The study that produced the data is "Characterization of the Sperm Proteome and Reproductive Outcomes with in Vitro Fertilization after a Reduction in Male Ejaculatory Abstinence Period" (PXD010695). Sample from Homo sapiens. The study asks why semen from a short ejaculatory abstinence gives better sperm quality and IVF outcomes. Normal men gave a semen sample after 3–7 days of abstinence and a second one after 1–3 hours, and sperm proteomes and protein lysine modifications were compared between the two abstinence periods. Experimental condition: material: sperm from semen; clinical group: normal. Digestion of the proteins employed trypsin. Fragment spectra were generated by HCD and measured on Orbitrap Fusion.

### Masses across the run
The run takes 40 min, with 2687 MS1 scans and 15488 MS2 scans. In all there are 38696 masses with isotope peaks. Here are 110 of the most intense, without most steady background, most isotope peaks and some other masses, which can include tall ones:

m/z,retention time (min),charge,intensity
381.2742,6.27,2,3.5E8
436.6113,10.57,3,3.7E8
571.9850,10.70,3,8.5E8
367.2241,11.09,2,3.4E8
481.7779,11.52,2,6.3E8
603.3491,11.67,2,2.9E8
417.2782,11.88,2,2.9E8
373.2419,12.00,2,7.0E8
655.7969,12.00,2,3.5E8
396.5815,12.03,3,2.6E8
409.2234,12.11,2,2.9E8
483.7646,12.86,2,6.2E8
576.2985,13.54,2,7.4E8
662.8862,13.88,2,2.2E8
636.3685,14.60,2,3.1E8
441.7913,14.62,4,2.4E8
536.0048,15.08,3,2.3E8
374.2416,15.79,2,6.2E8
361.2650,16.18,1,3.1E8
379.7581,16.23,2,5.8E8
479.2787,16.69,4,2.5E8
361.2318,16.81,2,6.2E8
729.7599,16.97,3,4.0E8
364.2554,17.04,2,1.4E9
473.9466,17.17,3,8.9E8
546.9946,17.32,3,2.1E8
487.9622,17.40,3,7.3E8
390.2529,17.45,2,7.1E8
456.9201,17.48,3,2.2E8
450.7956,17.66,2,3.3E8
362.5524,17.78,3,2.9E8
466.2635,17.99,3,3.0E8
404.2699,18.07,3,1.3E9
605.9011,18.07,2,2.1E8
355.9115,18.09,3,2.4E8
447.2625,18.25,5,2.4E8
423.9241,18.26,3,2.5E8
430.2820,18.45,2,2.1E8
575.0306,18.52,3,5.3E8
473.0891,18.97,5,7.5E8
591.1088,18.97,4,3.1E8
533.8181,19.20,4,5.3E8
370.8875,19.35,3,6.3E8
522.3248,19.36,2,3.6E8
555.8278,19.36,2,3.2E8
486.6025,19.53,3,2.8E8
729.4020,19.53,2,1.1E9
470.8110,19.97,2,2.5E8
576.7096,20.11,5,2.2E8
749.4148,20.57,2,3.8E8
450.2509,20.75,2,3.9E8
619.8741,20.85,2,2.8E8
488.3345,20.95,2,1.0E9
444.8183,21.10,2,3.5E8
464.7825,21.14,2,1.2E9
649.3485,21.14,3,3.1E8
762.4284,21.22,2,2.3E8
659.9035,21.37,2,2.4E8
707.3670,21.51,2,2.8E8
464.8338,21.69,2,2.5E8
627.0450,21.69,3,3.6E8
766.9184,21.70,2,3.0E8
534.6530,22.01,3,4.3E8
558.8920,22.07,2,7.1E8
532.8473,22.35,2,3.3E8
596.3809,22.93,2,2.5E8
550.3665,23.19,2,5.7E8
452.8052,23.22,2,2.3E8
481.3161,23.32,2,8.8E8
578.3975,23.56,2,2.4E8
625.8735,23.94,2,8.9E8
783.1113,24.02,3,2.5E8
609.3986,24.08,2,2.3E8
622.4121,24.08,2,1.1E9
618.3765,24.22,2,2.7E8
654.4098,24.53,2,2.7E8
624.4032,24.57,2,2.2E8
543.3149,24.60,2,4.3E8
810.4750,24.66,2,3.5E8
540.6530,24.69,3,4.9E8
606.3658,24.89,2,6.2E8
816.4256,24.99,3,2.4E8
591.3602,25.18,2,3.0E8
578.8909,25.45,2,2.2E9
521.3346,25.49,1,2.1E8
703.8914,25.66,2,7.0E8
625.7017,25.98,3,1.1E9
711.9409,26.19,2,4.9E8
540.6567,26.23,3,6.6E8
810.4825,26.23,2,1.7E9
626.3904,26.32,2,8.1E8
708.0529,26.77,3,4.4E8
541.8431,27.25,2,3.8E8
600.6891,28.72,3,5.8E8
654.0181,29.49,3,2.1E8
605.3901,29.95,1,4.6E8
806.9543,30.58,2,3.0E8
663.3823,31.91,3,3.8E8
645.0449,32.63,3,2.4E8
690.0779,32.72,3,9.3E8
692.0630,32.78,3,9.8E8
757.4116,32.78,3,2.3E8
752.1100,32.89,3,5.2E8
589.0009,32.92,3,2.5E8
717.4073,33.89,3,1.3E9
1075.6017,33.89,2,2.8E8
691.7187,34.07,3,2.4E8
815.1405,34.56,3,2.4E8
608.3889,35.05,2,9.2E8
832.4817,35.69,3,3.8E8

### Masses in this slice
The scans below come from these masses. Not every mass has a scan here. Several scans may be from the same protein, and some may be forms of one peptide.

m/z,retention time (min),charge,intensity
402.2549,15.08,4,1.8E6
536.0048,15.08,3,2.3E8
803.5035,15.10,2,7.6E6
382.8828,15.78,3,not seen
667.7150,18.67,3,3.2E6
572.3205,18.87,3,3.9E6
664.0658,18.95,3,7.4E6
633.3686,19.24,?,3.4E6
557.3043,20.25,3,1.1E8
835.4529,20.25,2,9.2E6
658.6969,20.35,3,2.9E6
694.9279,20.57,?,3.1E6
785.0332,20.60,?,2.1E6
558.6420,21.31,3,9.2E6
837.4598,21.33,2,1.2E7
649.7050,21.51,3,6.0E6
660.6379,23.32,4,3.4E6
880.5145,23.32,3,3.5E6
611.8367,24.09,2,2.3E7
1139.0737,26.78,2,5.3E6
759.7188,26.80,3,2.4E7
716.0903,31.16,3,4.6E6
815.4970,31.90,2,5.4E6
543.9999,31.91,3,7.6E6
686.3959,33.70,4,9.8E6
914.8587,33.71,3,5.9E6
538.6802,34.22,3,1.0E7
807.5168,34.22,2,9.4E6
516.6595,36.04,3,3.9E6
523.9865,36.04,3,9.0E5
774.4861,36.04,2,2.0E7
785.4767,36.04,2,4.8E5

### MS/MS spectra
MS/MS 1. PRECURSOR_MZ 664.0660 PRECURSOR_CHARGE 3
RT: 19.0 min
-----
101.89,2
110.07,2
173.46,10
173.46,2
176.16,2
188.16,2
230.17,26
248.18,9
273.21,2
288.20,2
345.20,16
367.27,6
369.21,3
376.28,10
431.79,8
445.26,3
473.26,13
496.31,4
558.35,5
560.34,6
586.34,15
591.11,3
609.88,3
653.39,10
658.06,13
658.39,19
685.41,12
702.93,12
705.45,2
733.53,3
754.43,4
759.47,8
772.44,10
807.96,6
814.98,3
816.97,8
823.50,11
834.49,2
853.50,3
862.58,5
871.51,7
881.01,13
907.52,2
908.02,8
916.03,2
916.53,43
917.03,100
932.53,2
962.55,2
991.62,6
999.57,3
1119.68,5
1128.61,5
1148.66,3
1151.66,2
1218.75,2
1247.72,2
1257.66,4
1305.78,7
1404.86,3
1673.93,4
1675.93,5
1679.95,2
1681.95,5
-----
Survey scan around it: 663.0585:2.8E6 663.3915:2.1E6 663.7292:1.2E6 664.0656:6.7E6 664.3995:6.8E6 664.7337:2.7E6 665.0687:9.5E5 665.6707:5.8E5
Fragment ions: intact tag 230.17, b1 345.20, y2²⁺ 367.27, y1 376.28, y3²⁺ 431.79, a2 445.26, b2 473.26, y4²⁺ 496.31, a3 558.35, y5²⁺ 560.34, b3 586.34, y6²⁺ 609.88, y7²⁺ 653.39, precursor-H2O³⁺ 658.06, precursor-NH3³⁺ 658.39, b4 685.41, y8²⁺ 702.93, y2 733.53, b5-H2O 754.43, y9²⁺ 759.47, b5 772.44, b10²⁺ 807.96, y10-NH3²⁺ 814.98, y10²⁺ 823.50, b6-H2O 853.50, y3 862.58, b6 871.51, y4 991.62, b7 999.57, y5 1119.68, b8 1128.61, y6 1218.75, b9 1257.66, y7 1305.78, y8 1404.86
Peptide: (+229.16)-DQIVSVQEEK(+229.16)K(+229.16)
Certainty: firm, 99%

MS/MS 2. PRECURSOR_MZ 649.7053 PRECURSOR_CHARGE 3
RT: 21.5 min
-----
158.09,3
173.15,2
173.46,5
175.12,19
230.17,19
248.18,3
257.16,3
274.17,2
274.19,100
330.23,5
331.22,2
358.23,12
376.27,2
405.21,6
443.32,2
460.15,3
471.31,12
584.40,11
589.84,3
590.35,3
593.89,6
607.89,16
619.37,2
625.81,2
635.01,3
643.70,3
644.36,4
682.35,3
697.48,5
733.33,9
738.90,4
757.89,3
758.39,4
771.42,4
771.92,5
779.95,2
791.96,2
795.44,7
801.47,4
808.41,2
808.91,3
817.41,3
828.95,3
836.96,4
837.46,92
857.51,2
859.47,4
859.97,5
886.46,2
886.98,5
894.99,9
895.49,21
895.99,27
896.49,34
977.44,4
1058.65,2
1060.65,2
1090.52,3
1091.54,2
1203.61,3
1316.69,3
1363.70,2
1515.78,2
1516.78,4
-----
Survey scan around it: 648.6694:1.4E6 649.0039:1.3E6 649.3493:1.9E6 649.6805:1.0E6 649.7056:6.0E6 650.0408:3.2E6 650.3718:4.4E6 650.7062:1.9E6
Fragment ions: y1-NH3 158.09, y1 175.12, intact tag 230.17, y2-NH3 257.16, y2 274.19, a1 330.23, b1 358.23, a2 443.32, internal-PSC(+57.02)D 460.15, b2 471.31, b3 584.40, b6²⁺ 607.89, y8²⁺ 625.81, precursor-H2O³⁺ 643.70, y9²⁺ 682.35, b4 697.48, y6 733.33, y10²⁺ 738.90, b9²⁺ 779.95, y11²⁺ 795.44, b10-NH3²⁺ 828.95, b10²⁺ 837.46, b5 857.51, y9 1363.70
Peptide: (+229.16)-QLILC(+57.02)K(+229.16)PSC(+57.02)DVR
Certainty: firm, 99%

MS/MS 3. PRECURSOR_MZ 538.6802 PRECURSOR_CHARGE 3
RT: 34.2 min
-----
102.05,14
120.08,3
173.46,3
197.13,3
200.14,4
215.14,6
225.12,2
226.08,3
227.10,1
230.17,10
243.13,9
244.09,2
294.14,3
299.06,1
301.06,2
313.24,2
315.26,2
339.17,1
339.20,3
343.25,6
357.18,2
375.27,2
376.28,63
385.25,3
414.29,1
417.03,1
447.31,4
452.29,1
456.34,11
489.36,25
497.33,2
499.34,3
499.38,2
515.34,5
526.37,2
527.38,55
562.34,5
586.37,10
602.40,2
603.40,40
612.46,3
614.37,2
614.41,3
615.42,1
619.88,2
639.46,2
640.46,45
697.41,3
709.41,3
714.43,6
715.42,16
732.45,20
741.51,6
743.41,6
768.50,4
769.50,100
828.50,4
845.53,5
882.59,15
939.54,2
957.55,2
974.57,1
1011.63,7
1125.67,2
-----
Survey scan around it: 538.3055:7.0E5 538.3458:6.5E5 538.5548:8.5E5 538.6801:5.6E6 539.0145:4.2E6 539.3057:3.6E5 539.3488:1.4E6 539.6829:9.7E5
Fragment ions: immonium E 102.05, internal-IE-CO 215.14, internal-IE-H2O 225.12, internal-EN-H2O 226.08, intact tag 230.17, internal-IE 243.13, internal-EN 244.09, a1 315.26, internal-LEN-H2O 339.17, b1 343.25, internal-LEN 357.18, y1 376.28, b2 456.34, y2 489.36, a3 499.38, b3 527.38, y3-NH3 586.37, y3 603.40, a4 612.46, b4 640.46, y4-H2O 714.43, y4-NH3 715.42, y4 732.45, a5 741.51, b5 769.50, y5-NH3 828.50, y5 845.53, b6 882.59, y6-NH3 957.55, y6 974.57, b7 1011.63, b8 1125.67
Peptide: (+229.16)-ILAIELENLK(+229.16)
Certainty: firm, 99%
Likely interfering peptide: (+229.16)-ALTVPELTQQMFDAK(+229.16) (4+, m/z 538.30): b2 414.29, y2 447.31, b3 515.34, y3 562.34, b4 614.41, y4 709.41

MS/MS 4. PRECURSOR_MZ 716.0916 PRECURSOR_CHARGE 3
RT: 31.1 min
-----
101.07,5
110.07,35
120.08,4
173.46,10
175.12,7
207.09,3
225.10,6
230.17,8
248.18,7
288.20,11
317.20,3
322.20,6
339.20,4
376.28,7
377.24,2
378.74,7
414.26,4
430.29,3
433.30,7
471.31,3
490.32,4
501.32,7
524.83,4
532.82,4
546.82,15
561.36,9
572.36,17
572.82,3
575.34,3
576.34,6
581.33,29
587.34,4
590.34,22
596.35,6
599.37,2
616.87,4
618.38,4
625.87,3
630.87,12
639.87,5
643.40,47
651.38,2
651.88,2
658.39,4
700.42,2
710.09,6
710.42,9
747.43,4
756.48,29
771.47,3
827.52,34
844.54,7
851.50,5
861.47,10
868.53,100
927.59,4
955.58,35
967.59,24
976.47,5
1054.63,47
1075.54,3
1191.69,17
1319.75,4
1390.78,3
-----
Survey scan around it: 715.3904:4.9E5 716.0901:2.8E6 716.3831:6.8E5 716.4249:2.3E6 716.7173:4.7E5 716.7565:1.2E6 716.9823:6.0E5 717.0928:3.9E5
Fragment ions: immonium Q 101.07, immonium H 110.07, y1 175.12, internal-HS-H2O 207.09, internal-HS 225.10, intact tag 230.17, y2 288.20, b1 317.20, internal-PLQ 339.20, y6-H2O²⁺ 377.24, b2 430.29, b3 501.32, b9²⁺ 546.82, b4 572.36, b10-H2O²⁺ 581.33, y10-H2O²⁺ 587.34, b10²⁺ 590.34, y10²⁺ 596.35, b11-H2O²⁺ 630.87, b11²⁺ 639.87, b5 643.40, y11-H2O²⁺ 651.38, y11-H2O²⁺ M+1 651.88, y5 658.39, precursor-H2O³⁺ 710.09, precursor-NH3³⁺ 710.42, b6 756.48, y6 771.47, b7 827.52, y7-NH3 851.50, y7 868.53, a8 927.59, b8 955.58, y8 967.59, y9 1054.63, y10 1191.69, y11 1319.75, y12 1390.78
Peptide: (+229.16)-SLAAALAQHSVPLQLELR
Certainty: firm, 99%
Likely interfering peptide: (+229.16)-LQQTQNQVDEVVDIMR (3+, m/z 715.71): b2 471.31, b3 599.37, b4 700.42, y8 976.47, y9 1075.54

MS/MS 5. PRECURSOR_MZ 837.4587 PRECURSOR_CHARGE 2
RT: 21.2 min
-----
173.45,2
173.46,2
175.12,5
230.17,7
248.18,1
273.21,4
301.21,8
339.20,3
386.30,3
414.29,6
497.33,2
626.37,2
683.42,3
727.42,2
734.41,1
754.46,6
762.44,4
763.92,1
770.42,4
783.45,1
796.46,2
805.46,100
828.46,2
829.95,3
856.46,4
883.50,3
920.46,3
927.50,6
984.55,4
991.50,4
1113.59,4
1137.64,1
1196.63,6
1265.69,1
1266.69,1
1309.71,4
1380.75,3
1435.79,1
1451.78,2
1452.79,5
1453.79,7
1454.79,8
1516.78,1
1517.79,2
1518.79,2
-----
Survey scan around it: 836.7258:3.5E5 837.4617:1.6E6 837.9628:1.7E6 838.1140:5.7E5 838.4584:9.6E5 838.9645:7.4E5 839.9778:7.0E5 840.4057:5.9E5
Fragment ions: y1 175.12, intact tag 230.17, a1 273.21, b1 301.21, internal-PLQ 339.20, a2 386.30, b2 414.29, b3-CH4SO 497.33, b4-CH4SO 626.37, y6 683.42, b5-CH4SO 727.42, y7 754.46, precursor-CH4SO²⁺ 805.46, precursor-H2O²⁺ 828.46, b6-CH4SO 856.46, y8 883.50, b6 920.46, b7-CH4SO 927.50, y9 984.55, b7 991.50, y10 1113.59, b9-CH4SO 1137.64, y11-CH4SO 1196.63, b10-CH4SO 1265.69, b10-CH4SO M+1 1266.69, y12-CH4SO 1309.71
Peptide: (+229.16)-ALM(+15.99)ETEAPLQVAR
Certainty: firm, 99%

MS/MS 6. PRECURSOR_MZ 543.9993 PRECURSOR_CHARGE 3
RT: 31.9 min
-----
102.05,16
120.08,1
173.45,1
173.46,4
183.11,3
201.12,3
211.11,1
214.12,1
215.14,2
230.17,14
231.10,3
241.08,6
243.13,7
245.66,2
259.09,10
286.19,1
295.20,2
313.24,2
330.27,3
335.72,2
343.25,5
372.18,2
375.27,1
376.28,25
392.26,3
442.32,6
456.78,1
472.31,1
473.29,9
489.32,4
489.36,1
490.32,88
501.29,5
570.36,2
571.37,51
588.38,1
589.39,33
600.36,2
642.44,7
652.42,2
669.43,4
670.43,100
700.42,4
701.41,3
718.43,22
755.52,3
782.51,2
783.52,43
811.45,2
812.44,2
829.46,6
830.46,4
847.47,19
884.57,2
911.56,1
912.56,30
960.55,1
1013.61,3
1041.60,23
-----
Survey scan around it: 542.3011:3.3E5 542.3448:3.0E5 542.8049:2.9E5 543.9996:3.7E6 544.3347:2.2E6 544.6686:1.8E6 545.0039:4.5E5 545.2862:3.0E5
Fragment ions: immonium E 102.05, internal-VN 214.12, internal-IE-CO 215.14, intact tag 230.17, internal-EE-CO 231.10, internal-EE-H2O 241.08, internal-IE 243.13, y2²⁺ 245.66, internal-EE 259.09, y3²⁺ 295.20, b1 343.25, internal-IEE 372.18, y1 376.28, b2 442.32, y2-H2O 472.31, y2-NH3 473.29, y2 490.32, b3 571.37, y3 589.39, a4 642.44, b4-H2O 652.42, b4 670.43, y4-H2O 700.42, y4-NH3 701.41, y4 718.43, a5 755.52, b5 783.52, y5-H2O 829.46, y5 847.47, a6 884.57, b6 912.56, y6 960.55, a7 1013.61, b7 1041.60
Peptide: (+229.16)-LVEVIEEVNK(+229.16)
Certainty: firm, 99%

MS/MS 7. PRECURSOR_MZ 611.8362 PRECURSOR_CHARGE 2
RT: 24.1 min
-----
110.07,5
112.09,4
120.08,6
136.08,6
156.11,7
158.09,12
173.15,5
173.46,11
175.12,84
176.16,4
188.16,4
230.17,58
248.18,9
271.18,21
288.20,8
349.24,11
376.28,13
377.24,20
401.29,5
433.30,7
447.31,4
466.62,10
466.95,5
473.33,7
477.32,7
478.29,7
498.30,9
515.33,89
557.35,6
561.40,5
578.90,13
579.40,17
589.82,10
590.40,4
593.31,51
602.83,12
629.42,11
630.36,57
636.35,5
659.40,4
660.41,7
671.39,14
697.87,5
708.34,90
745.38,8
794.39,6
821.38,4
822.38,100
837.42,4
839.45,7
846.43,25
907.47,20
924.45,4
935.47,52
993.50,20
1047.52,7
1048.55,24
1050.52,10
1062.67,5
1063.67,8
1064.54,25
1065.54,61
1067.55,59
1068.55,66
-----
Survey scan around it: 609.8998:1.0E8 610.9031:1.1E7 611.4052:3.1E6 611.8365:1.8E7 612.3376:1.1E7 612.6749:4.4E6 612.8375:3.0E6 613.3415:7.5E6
Fragment ions: immonium R-NH3 112.09, immonium F 120.08, y1-NH3 158.09, y1 175.12, intact tag 230.17, y2-NH3 271.18, y2 288.20, a1 349.24, b1 377.24, y3 401.29, b2 478.29, y4-NH3 498.30, y4 515.33, b3 593.31, precursor-H2O²⁺ 602.83, y5 630.36, b4 708.34, y6 745.38, a5 794.39, b5 822.38, y7 846.43, a6 907.47, b6 935.47, b7 1048.55
Peptide: (+229.16)-FTDDNILR
Certainty: firm, 99%

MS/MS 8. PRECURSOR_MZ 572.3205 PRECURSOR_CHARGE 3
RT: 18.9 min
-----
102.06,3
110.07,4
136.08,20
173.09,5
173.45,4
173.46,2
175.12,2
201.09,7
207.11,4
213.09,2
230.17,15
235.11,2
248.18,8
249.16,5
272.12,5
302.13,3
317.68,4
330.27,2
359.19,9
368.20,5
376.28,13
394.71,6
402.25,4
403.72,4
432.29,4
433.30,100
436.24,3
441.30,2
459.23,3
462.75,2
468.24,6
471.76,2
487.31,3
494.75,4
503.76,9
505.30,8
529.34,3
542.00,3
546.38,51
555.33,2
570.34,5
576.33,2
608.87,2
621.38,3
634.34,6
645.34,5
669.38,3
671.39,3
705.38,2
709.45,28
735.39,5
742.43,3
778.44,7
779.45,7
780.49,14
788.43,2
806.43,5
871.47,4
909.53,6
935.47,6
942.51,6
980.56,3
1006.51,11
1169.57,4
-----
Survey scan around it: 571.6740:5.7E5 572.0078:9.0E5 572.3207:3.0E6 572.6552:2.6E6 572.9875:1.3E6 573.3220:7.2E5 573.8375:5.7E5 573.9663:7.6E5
Fragment ions: immonium E 102.06, immonium Y 136.08, internal-TA 173.09, internal-AE 201.09, internal-AY-CO 207.11, intact tag 230.17, internal-AY 235.11, internal-AEA 272.12, internal-ETA 302.13, b3²⁺ 317.68, b4-H2O²⁺ 359.19, b4²⁺ 368.20, y1 376.28, b5-H2O²⁺ 394.71, b5²⁺ 403.72, y2 433.30, b2-CH4SO 441.30, b6-H2O²⁺ 459.23, b6²⁺ 468.24, internal-K(+229.16)E 487.31, b7-H2O²⁺ 494.75, b7²⁺ 503.76, b2 505.30, y3 546.38, b3-CH4SO 570.34, b3 634.34, b4-CH4SO 671.39, y4 709.45, b4 735.39, b5-CH4SO 742.43, y5 780.49, b5 806.43, b6-CH4SO 871.47, y6 909.53, b6 935.47, b7-CH4SO 942.51, y7 980.56, b7 1006.51, b8 1169.57
Peptide: M(+15.99)K(+229.16)ETAEAYLGK(+229.16)
Certainty: firm, 99%

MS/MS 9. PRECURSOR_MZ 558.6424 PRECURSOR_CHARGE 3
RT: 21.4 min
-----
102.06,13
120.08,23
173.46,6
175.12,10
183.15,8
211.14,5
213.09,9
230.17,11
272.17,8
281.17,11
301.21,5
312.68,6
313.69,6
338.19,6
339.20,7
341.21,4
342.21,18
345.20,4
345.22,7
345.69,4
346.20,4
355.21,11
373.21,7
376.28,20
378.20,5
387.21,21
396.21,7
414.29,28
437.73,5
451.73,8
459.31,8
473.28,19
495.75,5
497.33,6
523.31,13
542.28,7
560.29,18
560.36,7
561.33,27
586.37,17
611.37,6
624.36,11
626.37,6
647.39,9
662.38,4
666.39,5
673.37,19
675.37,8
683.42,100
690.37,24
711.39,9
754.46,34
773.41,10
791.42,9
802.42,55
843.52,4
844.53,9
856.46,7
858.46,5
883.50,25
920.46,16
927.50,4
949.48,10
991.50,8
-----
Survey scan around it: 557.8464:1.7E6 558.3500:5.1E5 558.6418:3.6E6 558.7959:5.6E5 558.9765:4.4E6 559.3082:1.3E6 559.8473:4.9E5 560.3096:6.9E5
Same neutral mass as scan 5, at another charge and at about the same time. Recurring here: scan 5's b1, b2, b6, b7, y1, y6, y7 and y8.
Fragment ions: immonium E 102.06, y1 175.12, internal-PL-CO 183.15, internal-PL 211.14, intact tag 230.17, b1 301.21, internal-PLQ 339.20, y6²⁺ 342.21, y3 345.22, b2 414.29, y4 473.28, b3-CH4SO 497.33, b3 561.33, y5 586.37, b4-CH4SO 626.37, a4 662.38, y6-NH3 666.39, y6 683.42, b4 690.37, y7 754.46, b5-H2O 773.41, b5 791.42, b6-CH4SO 856.46, y8 883.50, b6 920.46, b7-CH4SO 927.50, b7 991.50
Peptide: (+229.16)-ALM(+15.99)ETEAPLQVAR
Certainty: firm, 99%

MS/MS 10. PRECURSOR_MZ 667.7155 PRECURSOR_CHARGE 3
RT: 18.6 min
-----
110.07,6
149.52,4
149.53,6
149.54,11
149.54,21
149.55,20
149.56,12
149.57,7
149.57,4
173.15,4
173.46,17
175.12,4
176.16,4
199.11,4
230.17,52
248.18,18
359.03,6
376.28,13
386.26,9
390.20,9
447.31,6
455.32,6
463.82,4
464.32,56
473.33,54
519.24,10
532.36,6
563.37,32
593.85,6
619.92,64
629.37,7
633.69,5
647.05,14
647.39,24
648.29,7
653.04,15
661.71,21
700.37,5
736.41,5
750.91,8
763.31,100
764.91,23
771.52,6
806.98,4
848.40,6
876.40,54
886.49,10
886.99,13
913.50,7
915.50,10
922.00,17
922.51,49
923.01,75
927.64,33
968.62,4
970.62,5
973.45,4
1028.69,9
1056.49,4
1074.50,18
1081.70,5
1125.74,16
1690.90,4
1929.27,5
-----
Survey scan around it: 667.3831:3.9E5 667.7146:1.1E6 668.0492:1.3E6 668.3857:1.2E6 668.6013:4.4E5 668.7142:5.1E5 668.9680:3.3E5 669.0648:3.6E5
Fragment ions: internal-PT 199.11, intact tag 230.17, y1 376.28, b1 390.20, y2-H2O 455.32, y4²⁺ 464.32, y2 473.33, b2 519.24, y6²⁺ 563.37, y7²⁺ 619.92, b3 648.29, precursor-H2O³⁺ 661.71, b4 763.31, b9²⁺ 764.91, a5 848.40, b5 876.40, y4 927.64, b6 973.45, y5 1028.69, b7-H2O 1056.49, b7 1074.50, y6 1125.74
Peptide: (+229.16)-C(+57.02)EEDLPTPK(+229.16)PK(+229.16)
Certainty: firm, 99%

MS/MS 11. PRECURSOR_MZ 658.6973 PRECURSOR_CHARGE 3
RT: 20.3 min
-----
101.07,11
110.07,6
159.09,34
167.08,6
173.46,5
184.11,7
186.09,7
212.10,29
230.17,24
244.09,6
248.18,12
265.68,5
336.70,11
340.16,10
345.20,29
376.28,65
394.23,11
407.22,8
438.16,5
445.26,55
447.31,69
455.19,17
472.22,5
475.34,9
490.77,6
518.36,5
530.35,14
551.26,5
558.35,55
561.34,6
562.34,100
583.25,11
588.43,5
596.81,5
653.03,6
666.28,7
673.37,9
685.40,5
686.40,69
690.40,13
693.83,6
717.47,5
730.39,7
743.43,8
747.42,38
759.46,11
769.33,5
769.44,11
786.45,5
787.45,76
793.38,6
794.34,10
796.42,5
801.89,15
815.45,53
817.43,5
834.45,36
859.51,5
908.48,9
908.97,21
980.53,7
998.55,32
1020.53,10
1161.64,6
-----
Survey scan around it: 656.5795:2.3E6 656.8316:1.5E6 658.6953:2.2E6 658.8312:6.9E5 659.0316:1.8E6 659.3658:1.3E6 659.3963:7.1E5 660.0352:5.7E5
Fragment ions: immonium Q 101.07, intact tag 230.17, b1 345.20, y1 376.28, b5²⁺ 407.22, y2 475.34, y3 588.43, b10²⁺ 693.83, y4 717.47, b5-NH3 796.42, y12²⁺ 815.45, y8 1161.64
Peptide: (+229.16)-DPSQRPSMEEIVK(+229.16)
Certainty: firm, 99%

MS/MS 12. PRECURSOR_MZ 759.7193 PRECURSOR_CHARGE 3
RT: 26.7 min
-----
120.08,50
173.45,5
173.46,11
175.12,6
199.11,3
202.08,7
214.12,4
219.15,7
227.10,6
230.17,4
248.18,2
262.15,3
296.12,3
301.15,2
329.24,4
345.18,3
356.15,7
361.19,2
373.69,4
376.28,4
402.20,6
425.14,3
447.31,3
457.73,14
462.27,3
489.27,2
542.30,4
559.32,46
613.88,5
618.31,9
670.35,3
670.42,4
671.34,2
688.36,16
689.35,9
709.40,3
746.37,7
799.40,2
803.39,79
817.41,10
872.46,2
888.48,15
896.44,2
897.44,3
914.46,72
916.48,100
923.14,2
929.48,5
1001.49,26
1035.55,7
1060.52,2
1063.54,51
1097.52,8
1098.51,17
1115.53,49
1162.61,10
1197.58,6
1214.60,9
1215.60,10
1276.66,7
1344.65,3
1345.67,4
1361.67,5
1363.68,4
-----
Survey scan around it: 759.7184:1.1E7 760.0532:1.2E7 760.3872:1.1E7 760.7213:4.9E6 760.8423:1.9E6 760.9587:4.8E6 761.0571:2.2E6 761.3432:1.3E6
Fragment ions: immonium F 120.08, y1 175.12, internal-PE-CO 199.11, internal-NS 202.08, internal-VN 214.12, internal-PE 227.10, intact tag 230.17, y2 262.15, internal-VNS 301.15, b1 329.24, internal-PEE 356.15, internal-FVN 361.19, y8²⁺ 457.73, y4 462.27, b2 489.27, y5-NH3 542.30, y5 559.32, b3 618.31, y6-H2O 670.35, b4-H2O 671.34, y6 688.36, b4 689.35, b5 746.37, y7-H2O 799.40, b6 803.39, y7 817.41, a7 888.48, y8-H2O 896.44, y8 914.46, b7 916.48, y9 1001.49, a8 1035.55, b8 1063.54, y10-H2O 1097.52, y10-NH3 1098.51, y10 1115.53, b9 1162.61, y11-NH3 1197.58, y11 1214.60, y11 M+1 1215.60, b10 1276.66, y12-NH3 1344.65, b11-H2O 1345.67, y12 1361.67, b11 1363.68
Peptide: (+229.16)-VC(+57.02)EAGGLFVNSPEEPSLSR
Certainty: firm, 99%

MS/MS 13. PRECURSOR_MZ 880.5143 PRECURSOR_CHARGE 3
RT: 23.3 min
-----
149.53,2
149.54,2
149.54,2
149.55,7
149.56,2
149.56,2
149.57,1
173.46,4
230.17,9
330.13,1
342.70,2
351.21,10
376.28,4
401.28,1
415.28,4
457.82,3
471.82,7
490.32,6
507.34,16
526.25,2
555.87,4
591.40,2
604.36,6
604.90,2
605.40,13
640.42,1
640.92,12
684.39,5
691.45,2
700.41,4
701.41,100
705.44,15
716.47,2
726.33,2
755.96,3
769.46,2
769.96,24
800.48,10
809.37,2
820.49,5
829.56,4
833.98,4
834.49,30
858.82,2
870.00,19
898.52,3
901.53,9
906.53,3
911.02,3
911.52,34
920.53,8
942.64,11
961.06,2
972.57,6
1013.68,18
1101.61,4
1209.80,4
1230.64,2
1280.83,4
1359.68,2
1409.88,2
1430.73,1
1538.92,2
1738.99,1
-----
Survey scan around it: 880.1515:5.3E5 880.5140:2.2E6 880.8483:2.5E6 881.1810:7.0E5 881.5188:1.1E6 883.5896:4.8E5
Fragment ions: intact tag 230.17, internal-AEE 330.13, y4-NH3²⁺ 342.70, y4²⁺ 351.21, y1 376.28, b3²⁺ 415.28, b4²⁺ 471.82, y2 490.32, b5²⁺ 507.34, internal-PVAEE 526.25, b6²⁺ 555.87, y3 604.36, b7²⁺ 605.40, b8²⁺ 640.92, y4-NH3 684.39, y4 701.41, b9²⁺ 705.44, b2 716.47, b10²⁺ 769.96, y5 800.48, b3 829.56, b11²⁺ 834.49, b12²⁺ 870.00, y6 901.53, b13-H2O²⁺ 911.52, b13²⁺ 920.53, b4 942.64, b14-H2O²⁺ 961.06, y7 972.57, b5 1013.68, y8 1101.61, b7 1209.80, y9 1230.64, b8 1280.83, b9 1409.88, y11 1430.73, b10 1538.92, b12 1738.99
Peptide: (+229.16)-EK(+229.16)LIAPVAEEEATVPNNK(+229.16)
Certainty: good, 95%

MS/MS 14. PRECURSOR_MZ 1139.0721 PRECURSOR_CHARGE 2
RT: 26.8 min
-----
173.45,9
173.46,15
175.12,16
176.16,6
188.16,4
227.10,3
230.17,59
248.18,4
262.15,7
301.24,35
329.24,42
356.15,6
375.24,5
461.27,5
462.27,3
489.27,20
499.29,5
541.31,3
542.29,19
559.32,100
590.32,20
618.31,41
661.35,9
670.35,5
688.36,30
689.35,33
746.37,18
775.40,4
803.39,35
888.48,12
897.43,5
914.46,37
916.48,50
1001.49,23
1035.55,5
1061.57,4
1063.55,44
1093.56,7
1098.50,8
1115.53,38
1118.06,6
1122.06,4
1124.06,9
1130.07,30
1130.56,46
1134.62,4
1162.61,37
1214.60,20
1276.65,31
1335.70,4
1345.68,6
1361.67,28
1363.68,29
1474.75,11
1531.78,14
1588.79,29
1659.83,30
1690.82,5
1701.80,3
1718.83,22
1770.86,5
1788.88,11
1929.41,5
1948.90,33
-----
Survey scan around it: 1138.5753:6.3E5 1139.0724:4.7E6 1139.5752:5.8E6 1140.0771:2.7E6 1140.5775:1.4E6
Same neutral mass as scan 12, at another charge and at about the same time. The peaks in common include that scan's y4, y5, y6, y8, y9, y10, y11 and y12.
Fragment ions: y1 175.12, internal-PE 227.10, intact tag 230.17, y2 262.15, a1 301.24, b1 329.24, internal-PEE 356.15, y3 375.24, a2 461.27, y4 462.27, b2 489.27, y5-H2O 541.31, y5-NH3 542.29, y5 559.32, a3 590.32, b3 618.31, a4 661.35, y6-H2O 670.35, y6 688.36, b4 689.35, b5 746.37, a6 775.40, b6 803.39, a7 888.48, y8-NH3 897.43, y8 914.46, b7 916.48, y9 1001.49, a8 1035.55, b8 1063.55, y10-NH3 1098.50, y10 1115.53, precursor-H2O²⁺ 1130.07, precursor-NH3²⁺ 1130.56, a9 1134.62, b9 1162.61, y11 1214.60, b10 1276.65, a11 1335.70, b11-H2O 1345.68, y12 1361.67, b11 1363.68, y13 1474.75, y14 1531.78, y15 1588.79, y16 1659.83, a14 1690.82, b14-NH3 1701.80, b14 1718.83, y17-H2O 1770.86, y17 1788.88, y18 1948.90
Peptide: (+229.16)-VC(+57.02)EAGGLFVNSPEEPSLSR
Certainty: firm, 99%

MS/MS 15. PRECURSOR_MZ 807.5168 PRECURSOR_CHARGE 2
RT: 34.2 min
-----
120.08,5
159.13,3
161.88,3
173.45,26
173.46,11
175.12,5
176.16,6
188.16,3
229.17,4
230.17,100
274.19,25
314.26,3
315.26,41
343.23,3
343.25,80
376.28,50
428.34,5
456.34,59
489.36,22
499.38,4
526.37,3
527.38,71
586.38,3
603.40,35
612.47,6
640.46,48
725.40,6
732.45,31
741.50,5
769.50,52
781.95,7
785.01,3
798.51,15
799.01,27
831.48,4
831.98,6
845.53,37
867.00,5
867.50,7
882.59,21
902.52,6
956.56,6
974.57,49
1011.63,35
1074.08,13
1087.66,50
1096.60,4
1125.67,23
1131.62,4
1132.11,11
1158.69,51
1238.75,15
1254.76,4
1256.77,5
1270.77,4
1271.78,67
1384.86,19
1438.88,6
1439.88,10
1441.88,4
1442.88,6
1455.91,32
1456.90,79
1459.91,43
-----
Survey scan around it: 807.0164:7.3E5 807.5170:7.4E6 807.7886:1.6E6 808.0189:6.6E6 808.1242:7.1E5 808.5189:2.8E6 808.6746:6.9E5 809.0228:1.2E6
The same neutral mass as scan 3, at another charge and at about the same time. Shared peaks include scan 3's b7, b8, y1, y2, y3, y4, y5 and y6.
Fragment ions: intact tag 230.17, a1 315.26, b1 343.25, y1 376.28, a2 428.34, b2 456.34, y2 489.36, a3 499.38, b3 527.38, y3-NH3 586.38, y3 603.40, a4 612.47, b4 640.46, y4 732.45, a5 741.50, b5 769.50, precursor-H2O²⁺ 798.51, precursor-NH3²⁺ 799.01, y5 845.53, b6 882.59, y6-H2O 956.56, y6 974.57, b7 1011.63, y7 1087.66, b8 1125.67, y8 1158.69, b9 1238.75, y9-NH3 1254.76, y9 1271.78
Peptide: (+229.16)-ILAIELENLK(+229.16)
Certainty: firm, 99%

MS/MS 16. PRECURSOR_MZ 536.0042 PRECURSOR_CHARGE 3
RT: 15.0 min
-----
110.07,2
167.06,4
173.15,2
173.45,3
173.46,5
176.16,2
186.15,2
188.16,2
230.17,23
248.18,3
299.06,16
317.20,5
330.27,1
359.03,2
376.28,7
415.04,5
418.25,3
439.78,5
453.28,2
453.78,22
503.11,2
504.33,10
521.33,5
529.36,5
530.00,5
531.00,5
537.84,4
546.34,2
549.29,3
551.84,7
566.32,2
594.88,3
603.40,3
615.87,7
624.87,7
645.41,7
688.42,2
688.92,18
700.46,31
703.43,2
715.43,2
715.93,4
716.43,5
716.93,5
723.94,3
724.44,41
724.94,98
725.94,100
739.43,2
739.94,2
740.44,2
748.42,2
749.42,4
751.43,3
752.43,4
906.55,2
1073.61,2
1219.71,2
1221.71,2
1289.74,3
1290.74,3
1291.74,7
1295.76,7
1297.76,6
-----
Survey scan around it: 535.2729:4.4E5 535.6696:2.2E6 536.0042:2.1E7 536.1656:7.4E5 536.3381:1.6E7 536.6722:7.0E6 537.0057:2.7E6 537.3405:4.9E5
Fragment ions: intact tag 230.17, b1 317.20, y1 376.28, b2 418.25, b4²⁺ 453.78, y2 504.33, y5²⁺ 529.36, precursor-H2O³⁺ 530.00, b3 549.29, b6²⁺ 551.84, y6²⁺ 594.88, y3 603.40, b7²⁺ 615.87, y7²⁺ 645.41, y4 700.46, b4 906.55
Peptide: (+229.16)-STMK(+229.16)PVQK(+229.16)
Certainty: firm, 99%

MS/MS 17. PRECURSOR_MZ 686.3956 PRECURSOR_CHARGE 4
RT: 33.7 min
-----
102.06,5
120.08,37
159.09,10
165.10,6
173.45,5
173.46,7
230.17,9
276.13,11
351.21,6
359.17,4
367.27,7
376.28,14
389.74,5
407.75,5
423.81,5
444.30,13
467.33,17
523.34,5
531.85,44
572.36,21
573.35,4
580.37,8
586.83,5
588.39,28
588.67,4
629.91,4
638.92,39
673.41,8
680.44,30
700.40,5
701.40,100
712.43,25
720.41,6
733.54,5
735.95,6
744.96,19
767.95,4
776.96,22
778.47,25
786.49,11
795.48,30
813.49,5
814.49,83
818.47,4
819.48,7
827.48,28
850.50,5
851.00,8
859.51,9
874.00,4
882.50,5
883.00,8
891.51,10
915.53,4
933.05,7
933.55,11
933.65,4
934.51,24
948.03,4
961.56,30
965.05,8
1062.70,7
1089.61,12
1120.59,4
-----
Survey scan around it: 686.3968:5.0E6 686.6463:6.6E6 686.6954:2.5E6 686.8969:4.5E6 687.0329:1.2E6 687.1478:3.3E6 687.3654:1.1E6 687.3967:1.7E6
Fragment ions: immonium E 102.06, immonium F 120.08, intact tag 230.17, internal-FQ 276.13, y2²⁺ 367.27, y1 376.28, y3²⁺ 423.81, b2 444.30, y4²⁺ 467.33, y5²⁺ 531.85, b3 572.36, y6²⁺ 588.39, y7-H2O²⁺ 629.91, y7²⁺ 638.92, a4 673.41, y8-CH4SO²⁺ 680.44, b4 701.40, y8²⁺ 712.43, y2 733.54, y9-CH4SO²⁺ 744.96, y9-H2O²⁺ 767.95, y9²⁺ 776.96, a5 786.49, y10-CH4SO²⁺ 795.48, b5 814.49, y10-H2O²⁺ 818.47, y10²⁺ 827.48, y11-CH4SO²⁺ 859.51, y11-H2O²⁺ 882.50, y11-NH3²⁺ 883.00, y11²⁺ 891.51, y12-CH4SO²⁺ 933.05, y12-CH4SO²⁺ M+1 933.55, y4 933.65, b6 961.56, y12²⁺ 965.05, y5 1062.70, b7 1089.61
Peptide: (+229.16)-TLQEIFQTEM(+15.99)TIESIK(+229.16)K(+229.16)
Certainty: firm, 99%

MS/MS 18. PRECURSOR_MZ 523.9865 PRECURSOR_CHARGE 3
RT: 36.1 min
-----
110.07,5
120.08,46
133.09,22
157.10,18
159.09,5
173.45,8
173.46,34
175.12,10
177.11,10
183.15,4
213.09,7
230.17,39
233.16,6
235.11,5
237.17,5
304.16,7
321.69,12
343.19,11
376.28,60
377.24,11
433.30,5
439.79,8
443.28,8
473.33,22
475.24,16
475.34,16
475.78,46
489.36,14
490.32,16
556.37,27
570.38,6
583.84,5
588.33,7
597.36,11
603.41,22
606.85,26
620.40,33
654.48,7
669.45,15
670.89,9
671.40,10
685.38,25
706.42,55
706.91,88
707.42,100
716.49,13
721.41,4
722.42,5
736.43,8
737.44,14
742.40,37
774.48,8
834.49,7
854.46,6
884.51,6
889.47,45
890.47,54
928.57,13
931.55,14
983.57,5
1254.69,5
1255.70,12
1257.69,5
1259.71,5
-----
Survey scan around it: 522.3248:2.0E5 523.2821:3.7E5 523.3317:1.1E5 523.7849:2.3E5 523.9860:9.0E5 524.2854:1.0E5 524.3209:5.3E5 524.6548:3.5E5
Fragment ions: immonium F 120.08, intact tag 230.17, y1 376.28, b1 377.24, y2 489.36, b2 490.32, y8²⁺ 597.36, b3 603.41, y3 620.40, b4 716.49, y5 854.46
Peptide: (+229.16)-FLILPDMLK(+229.16) plus a sodium ion in place of a proton (+21.982 Da), site not determined
Certainty: good, 90%

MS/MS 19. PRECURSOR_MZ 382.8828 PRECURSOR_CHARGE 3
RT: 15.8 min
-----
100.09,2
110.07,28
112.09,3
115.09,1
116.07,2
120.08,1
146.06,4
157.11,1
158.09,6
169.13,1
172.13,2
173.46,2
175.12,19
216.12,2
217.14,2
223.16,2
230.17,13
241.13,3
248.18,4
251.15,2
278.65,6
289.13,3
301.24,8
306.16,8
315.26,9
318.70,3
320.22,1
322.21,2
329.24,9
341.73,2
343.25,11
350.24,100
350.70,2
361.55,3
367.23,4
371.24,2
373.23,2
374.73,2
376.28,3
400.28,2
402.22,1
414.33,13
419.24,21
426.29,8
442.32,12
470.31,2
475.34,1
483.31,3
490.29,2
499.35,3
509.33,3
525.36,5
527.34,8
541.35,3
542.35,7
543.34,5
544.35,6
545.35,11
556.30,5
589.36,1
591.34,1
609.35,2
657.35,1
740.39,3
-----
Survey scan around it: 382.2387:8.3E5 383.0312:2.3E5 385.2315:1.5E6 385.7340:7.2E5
Fragment ions: immonium H 110.07, immonium R-NH3 112.09, y1-H2O 157.11, y1-NH3 158.09, y1 175.12, intact tag 230.17, y4²⁺ 278.65, y2-NH3 289.13, y2 306.16, a1 315.26, b1 343.25, precursor-CH4SO³⁺ 361.55, y3-NH3 402.22, y3 419.24, b2-CH4SO 426.29, b2 490.29, b3-CH4SO 527.34, y4 556.30, b3 591.34, y5 657.35, y6-CH4SO 740.39
Peptide: (+229.16)-IM(+15.99)THLMR
Certainty: firm, 99%

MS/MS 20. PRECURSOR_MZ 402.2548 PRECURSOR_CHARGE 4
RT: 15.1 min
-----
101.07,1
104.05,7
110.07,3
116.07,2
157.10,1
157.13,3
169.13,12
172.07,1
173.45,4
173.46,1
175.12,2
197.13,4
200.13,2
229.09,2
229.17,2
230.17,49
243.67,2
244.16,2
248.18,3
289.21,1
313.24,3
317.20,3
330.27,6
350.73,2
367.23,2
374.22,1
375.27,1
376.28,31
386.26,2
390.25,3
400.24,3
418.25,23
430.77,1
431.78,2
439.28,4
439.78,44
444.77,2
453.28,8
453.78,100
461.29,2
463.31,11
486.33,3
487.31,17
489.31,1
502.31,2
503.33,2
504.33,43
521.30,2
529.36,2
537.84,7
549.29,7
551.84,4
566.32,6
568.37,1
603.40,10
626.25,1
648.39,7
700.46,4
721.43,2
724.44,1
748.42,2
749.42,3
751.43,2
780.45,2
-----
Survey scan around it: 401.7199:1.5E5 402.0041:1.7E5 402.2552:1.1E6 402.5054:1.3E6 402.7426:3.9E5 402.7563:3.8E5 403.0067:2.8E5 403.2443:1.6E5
Same neutral mass as scan 16, at another charge and at about the same time. The peaks in common include scan 16's b3, b4²⁺, b6²⁺, y1, y2, y3, y4 and y5²⁺.
Fragment ions: immonium Q 101.07, immonium M 104.05, internal-PV-CO 169.13, internal-PV 197.13, intact tag 230.17, y2-NH3²⁺ 244.16, a1 289.21, b1 317.20, y4²⁺ 350.73, y1 376.28, a2 390.25, b2-H2O 400.24, b2 418.25, b4-H2O²⁺ 444.77, b4²⁺ 453.78, y2-H2O 486.33, y2-NH3 487.31, internal-MK(+229.16) 489.31, b5²⁺ 502.31, y2 504.33, a3 521.30, y5²⁺ 529.36, b3 549.29, b6²⁺ 551.84, y3 603.40, y4 700.46
Peptide: (+229.16)-STMK(+229.16)PVQK(+229.16)
Certainty: firm, 99%

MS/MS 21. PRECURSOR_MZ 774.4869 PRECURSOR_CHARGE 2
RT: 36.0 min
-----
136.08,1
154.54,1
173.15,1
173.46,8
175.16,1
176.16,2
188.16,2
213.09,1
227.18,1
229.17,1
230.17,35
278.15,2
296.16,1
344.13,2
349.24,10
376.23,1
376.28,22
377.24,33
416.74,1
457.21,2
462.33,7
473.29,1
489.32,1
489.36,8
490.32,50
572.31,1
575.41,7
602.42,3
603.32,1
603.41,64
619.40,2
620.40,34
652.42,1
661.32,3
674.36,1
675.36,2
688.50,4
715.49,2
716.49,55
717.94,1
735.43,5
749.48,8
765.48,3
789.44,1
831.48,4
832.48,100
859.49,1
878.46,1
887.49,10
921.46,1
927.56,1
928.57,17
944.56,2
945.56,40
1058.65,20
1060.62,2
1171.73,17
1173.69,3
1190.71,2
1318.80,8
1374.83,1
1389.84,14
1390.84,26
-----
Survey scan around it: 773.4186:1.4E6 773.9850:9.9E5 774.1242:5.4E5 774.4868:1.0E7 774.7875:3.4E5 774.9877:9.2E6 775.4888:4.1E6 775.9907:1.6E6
Against scan 18, the neutral mass is about 21.98 Da lighter. Recurring here: that scan's b1, b2, b3, b4, y1, y2 and y3. Shifted by that mass: scan 18's y5 to 832.48.
Fragment ions: internal-PD 213.09, internal-LI 227.18, intact tag 230.17, internal-PDM 344.13, a1 349.24, y1 376.28, b1 377.24, y5²⁺ 416.74, internal-LPDM 457.21, a2 462.33, y6²⁺ 473.29, y2 489.36, b2 490.32, a3 575.41, b3 603.41, y3 620.40, a4 688.50, b4 716.49, y4 735.43, precursor-H2O²⁺ 765.48, y5 832.48, b6 928.57, y6 945.56, y7 1058.65, y8 1171.73
Peptide: (+229.16)-FLILPDMLK(+229.16)
Certainty: firm, 99%
Likely interfering peptide: (+229.16)-QMGDLLPPTIYIPYLK(+229.16) (3+, m/z 774.12): y3 652.42, b4 661.32, y4 749.48, b6 887.49

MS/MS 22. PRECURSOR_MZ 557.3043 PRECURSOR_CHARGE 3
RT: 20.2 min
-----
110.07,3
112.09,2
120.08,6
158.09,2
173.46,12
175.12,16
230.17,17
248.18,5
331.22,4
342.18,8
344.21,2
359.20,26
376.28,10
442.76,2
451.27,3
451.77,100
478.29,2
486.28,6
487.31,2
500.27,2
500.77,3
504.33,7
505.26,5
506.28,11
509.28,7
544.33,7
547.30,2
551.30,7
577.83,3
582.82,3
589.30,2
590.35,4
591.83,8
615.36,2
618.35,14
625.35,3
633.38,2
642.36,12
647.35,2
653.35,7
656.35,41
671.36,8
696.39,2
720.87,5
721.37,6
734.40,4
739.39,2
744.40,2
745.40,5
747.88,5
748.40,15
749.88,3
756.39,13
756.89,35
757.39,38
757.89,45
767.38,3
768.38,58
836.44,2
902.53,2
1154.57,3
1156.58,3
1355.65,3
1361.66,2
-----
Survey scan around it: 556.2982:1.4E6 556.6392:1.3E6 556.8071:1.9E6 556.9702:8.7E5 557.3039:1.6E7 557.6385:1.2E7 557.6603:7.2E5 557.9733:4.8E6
Fragment ions: immonium R-NH3 112.09, immonium F 120.08, y1-NH3 158.09, y1 175.12, intact tag 230.17, a1 331.22, y3-NH3 342.18, y3 359.20, y6-H2O²⁺ 442.76, y6²⁺ 451.77, a2 478.29, internal-K(+229.16)E 487.31, y7-H2O²⁺ 500.27, y7-NH3²⁺ 500.77, b2 506.28, y7²⁺ 509.28, internal-GK(+229.16)E 544.33, precursor-H2O³⁺ 551.30, y8²⁺ 582.82, b6²⁺ 591.83, a3 625.35, b7-H2O²⁺ 647.35, b3 653.35, b7²⁺ 656.35, b9-H2O²⁺ 739.39, b9²⁺ 748.40, b4 768.38, y6 902.53
Peptide: (+229.16)-EFFN(+0.98)GK(+229.16)EPSR
Certainty: firm, 99%

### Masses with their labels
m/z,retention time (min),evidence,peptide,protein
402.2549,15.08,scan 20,(+229.16)-STMK(+229.16)PVQK(+229.16),HSPA5
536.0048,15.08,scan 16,(+229.16)-STMK(+229.16)PVQK(+229.16),HSPA5
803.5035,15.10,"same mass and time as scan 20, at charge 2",(+229.16)-STMK(+229.16)PVQK(+229.16),HSPA5
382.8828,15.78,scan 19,(+229.16)-IM(+15.99)THLMR,MAP3K7
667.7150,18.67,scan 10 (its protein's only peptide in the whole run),(+229.16)-C(+57.02)EEDLPTPK(+229.16)PK(+229.16),CIMIP1 (rests on one peptide)
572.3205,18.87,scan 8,M(+15.99)K(+229.16)ETAEAYLGK(+229.16),HSPA5
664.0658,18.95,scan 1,(+229.16)-DQIVSVQEEK(+229.16)K(+229.16),SHTN1
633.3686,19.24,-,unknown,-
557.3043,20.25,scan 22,(+229.16)-EFFN(+0.98)GK(+229.16)EPSR,HSPA5
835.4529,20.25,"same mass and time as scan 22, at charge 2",(+229.16)-EFFN(+0.98)GK(+229.16)EPSR,HSPA5
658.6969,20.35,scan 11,(+229.16)-DPSQRPSMEEIVK(+229.16),MAP3K7
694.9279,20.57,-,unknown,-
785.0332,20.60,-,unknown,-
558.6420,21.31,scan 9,(+229.16)-ALM(+15.99)ETEAPLQVAR,TEKT3
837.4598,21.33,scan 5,(+229.16)-ALM(+15.99)ETEAPLQVAR,TEKT3
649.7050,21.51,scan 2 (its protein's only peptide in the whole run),(+229.16)-QLILC(+57.02)K(+229.16)PSC(+57.02)DVR,MROH7 (rests on one peptide)
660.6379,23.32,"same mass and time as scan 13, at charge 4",(+229.16)-EK(+229.16)LIAPVAEEEATVPNNK(+229.16),LDHB
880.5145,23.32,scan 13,(+229.16)-EK(+229.16)LIAPVAEEEATVPNNK(+229.16),LDHB
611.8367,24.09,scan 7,(+229.16)-FTDDNILR,TEKT3
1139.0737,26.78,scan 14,(+229.16)-VC(+57.02)EAGGLFVNSPEEPSLSR,EPHX2
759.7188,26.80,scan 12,(+229.16)-VC(+57.02)EAGGLFVNSPEEPSLSR,EPHX2
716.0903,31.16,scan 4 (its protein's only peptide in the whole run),(+229.16)-SLAAALAQHSVPLQLELR,TRADD (rests on one peptide)
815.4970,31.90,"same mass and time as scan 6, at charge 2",(+229.16)-LVEVIEEVNK(+229.16),SHTN1
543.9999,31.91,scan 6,(+229.16)-LVEVIEEVNK(+229.16),SHTN1
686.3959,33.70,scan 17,(+229.16)-TLQEIFQTEM(+15.99)TIESIK(+229.16)K(+229.16),TEKT3
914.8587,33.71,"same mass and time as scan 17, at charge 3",(+229.16)-TLQEIFQTEM(+15.99)TIESIK(+229.16)K(+229.16),TEKT3
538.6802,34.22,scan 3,(+229.16)-ILAIELENLK(+229.16),SHTN1
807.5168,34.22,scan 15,(+229.16)-ILAIELENLK(+229.16),SHTN1
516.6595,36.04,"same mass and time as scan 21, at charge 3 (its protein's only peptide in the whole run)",(+229.16)-FLILPDMLK(+229.16),SNRPD3 (rests on one peptide)
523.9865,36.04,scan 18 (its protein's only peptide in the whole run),"(+229.16)-FLILPDMLK(+229.16) plus a sodium ion in place of a proton (+21.982 Da), site not determined",SNRPD3 (rests on one peptide)
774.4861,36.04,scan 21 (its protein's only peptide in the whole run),(+229.16)-FLILPDMLK(+229.16),SNRPD3 (rests on one peptide)
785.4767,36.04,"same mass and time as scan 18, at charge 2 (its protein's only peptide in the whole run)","(+229.16)-FLILPDMLK(+229.16) plus a sodium ion in place of a proton (+21.982 Da), site not determined",SNRPD3 (rests on one peptide)

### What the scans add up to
- Scans 1, 3, 6 and 15: 3 peptides of Shootin-1 (SHTN1, A0MZ66). These scans cover residues 149-169 and 172-181 of its 631 residues.
- Scans 5, 7, 9 and 17: 3 peptides of Tektin-3 (TEKT3, Q9BXF9). These scans cover residues 184-196, 303-310 and 368-384 of its 490 residues.
- Scans 8, 16, 20 and 22: 3 peptides of Endoplasmic reticulum chaperone BiP (HSPA5, P11021). These scans cover residues 153-163, 337-344 and 377-386 of its 654 residues.
- Scans 11 and 19: 2 peptides of Mitogen-activated protein kinase kinase kinase 7 (MAP3K7, O43318). These scans cover residues 270-289 of its 606 residues.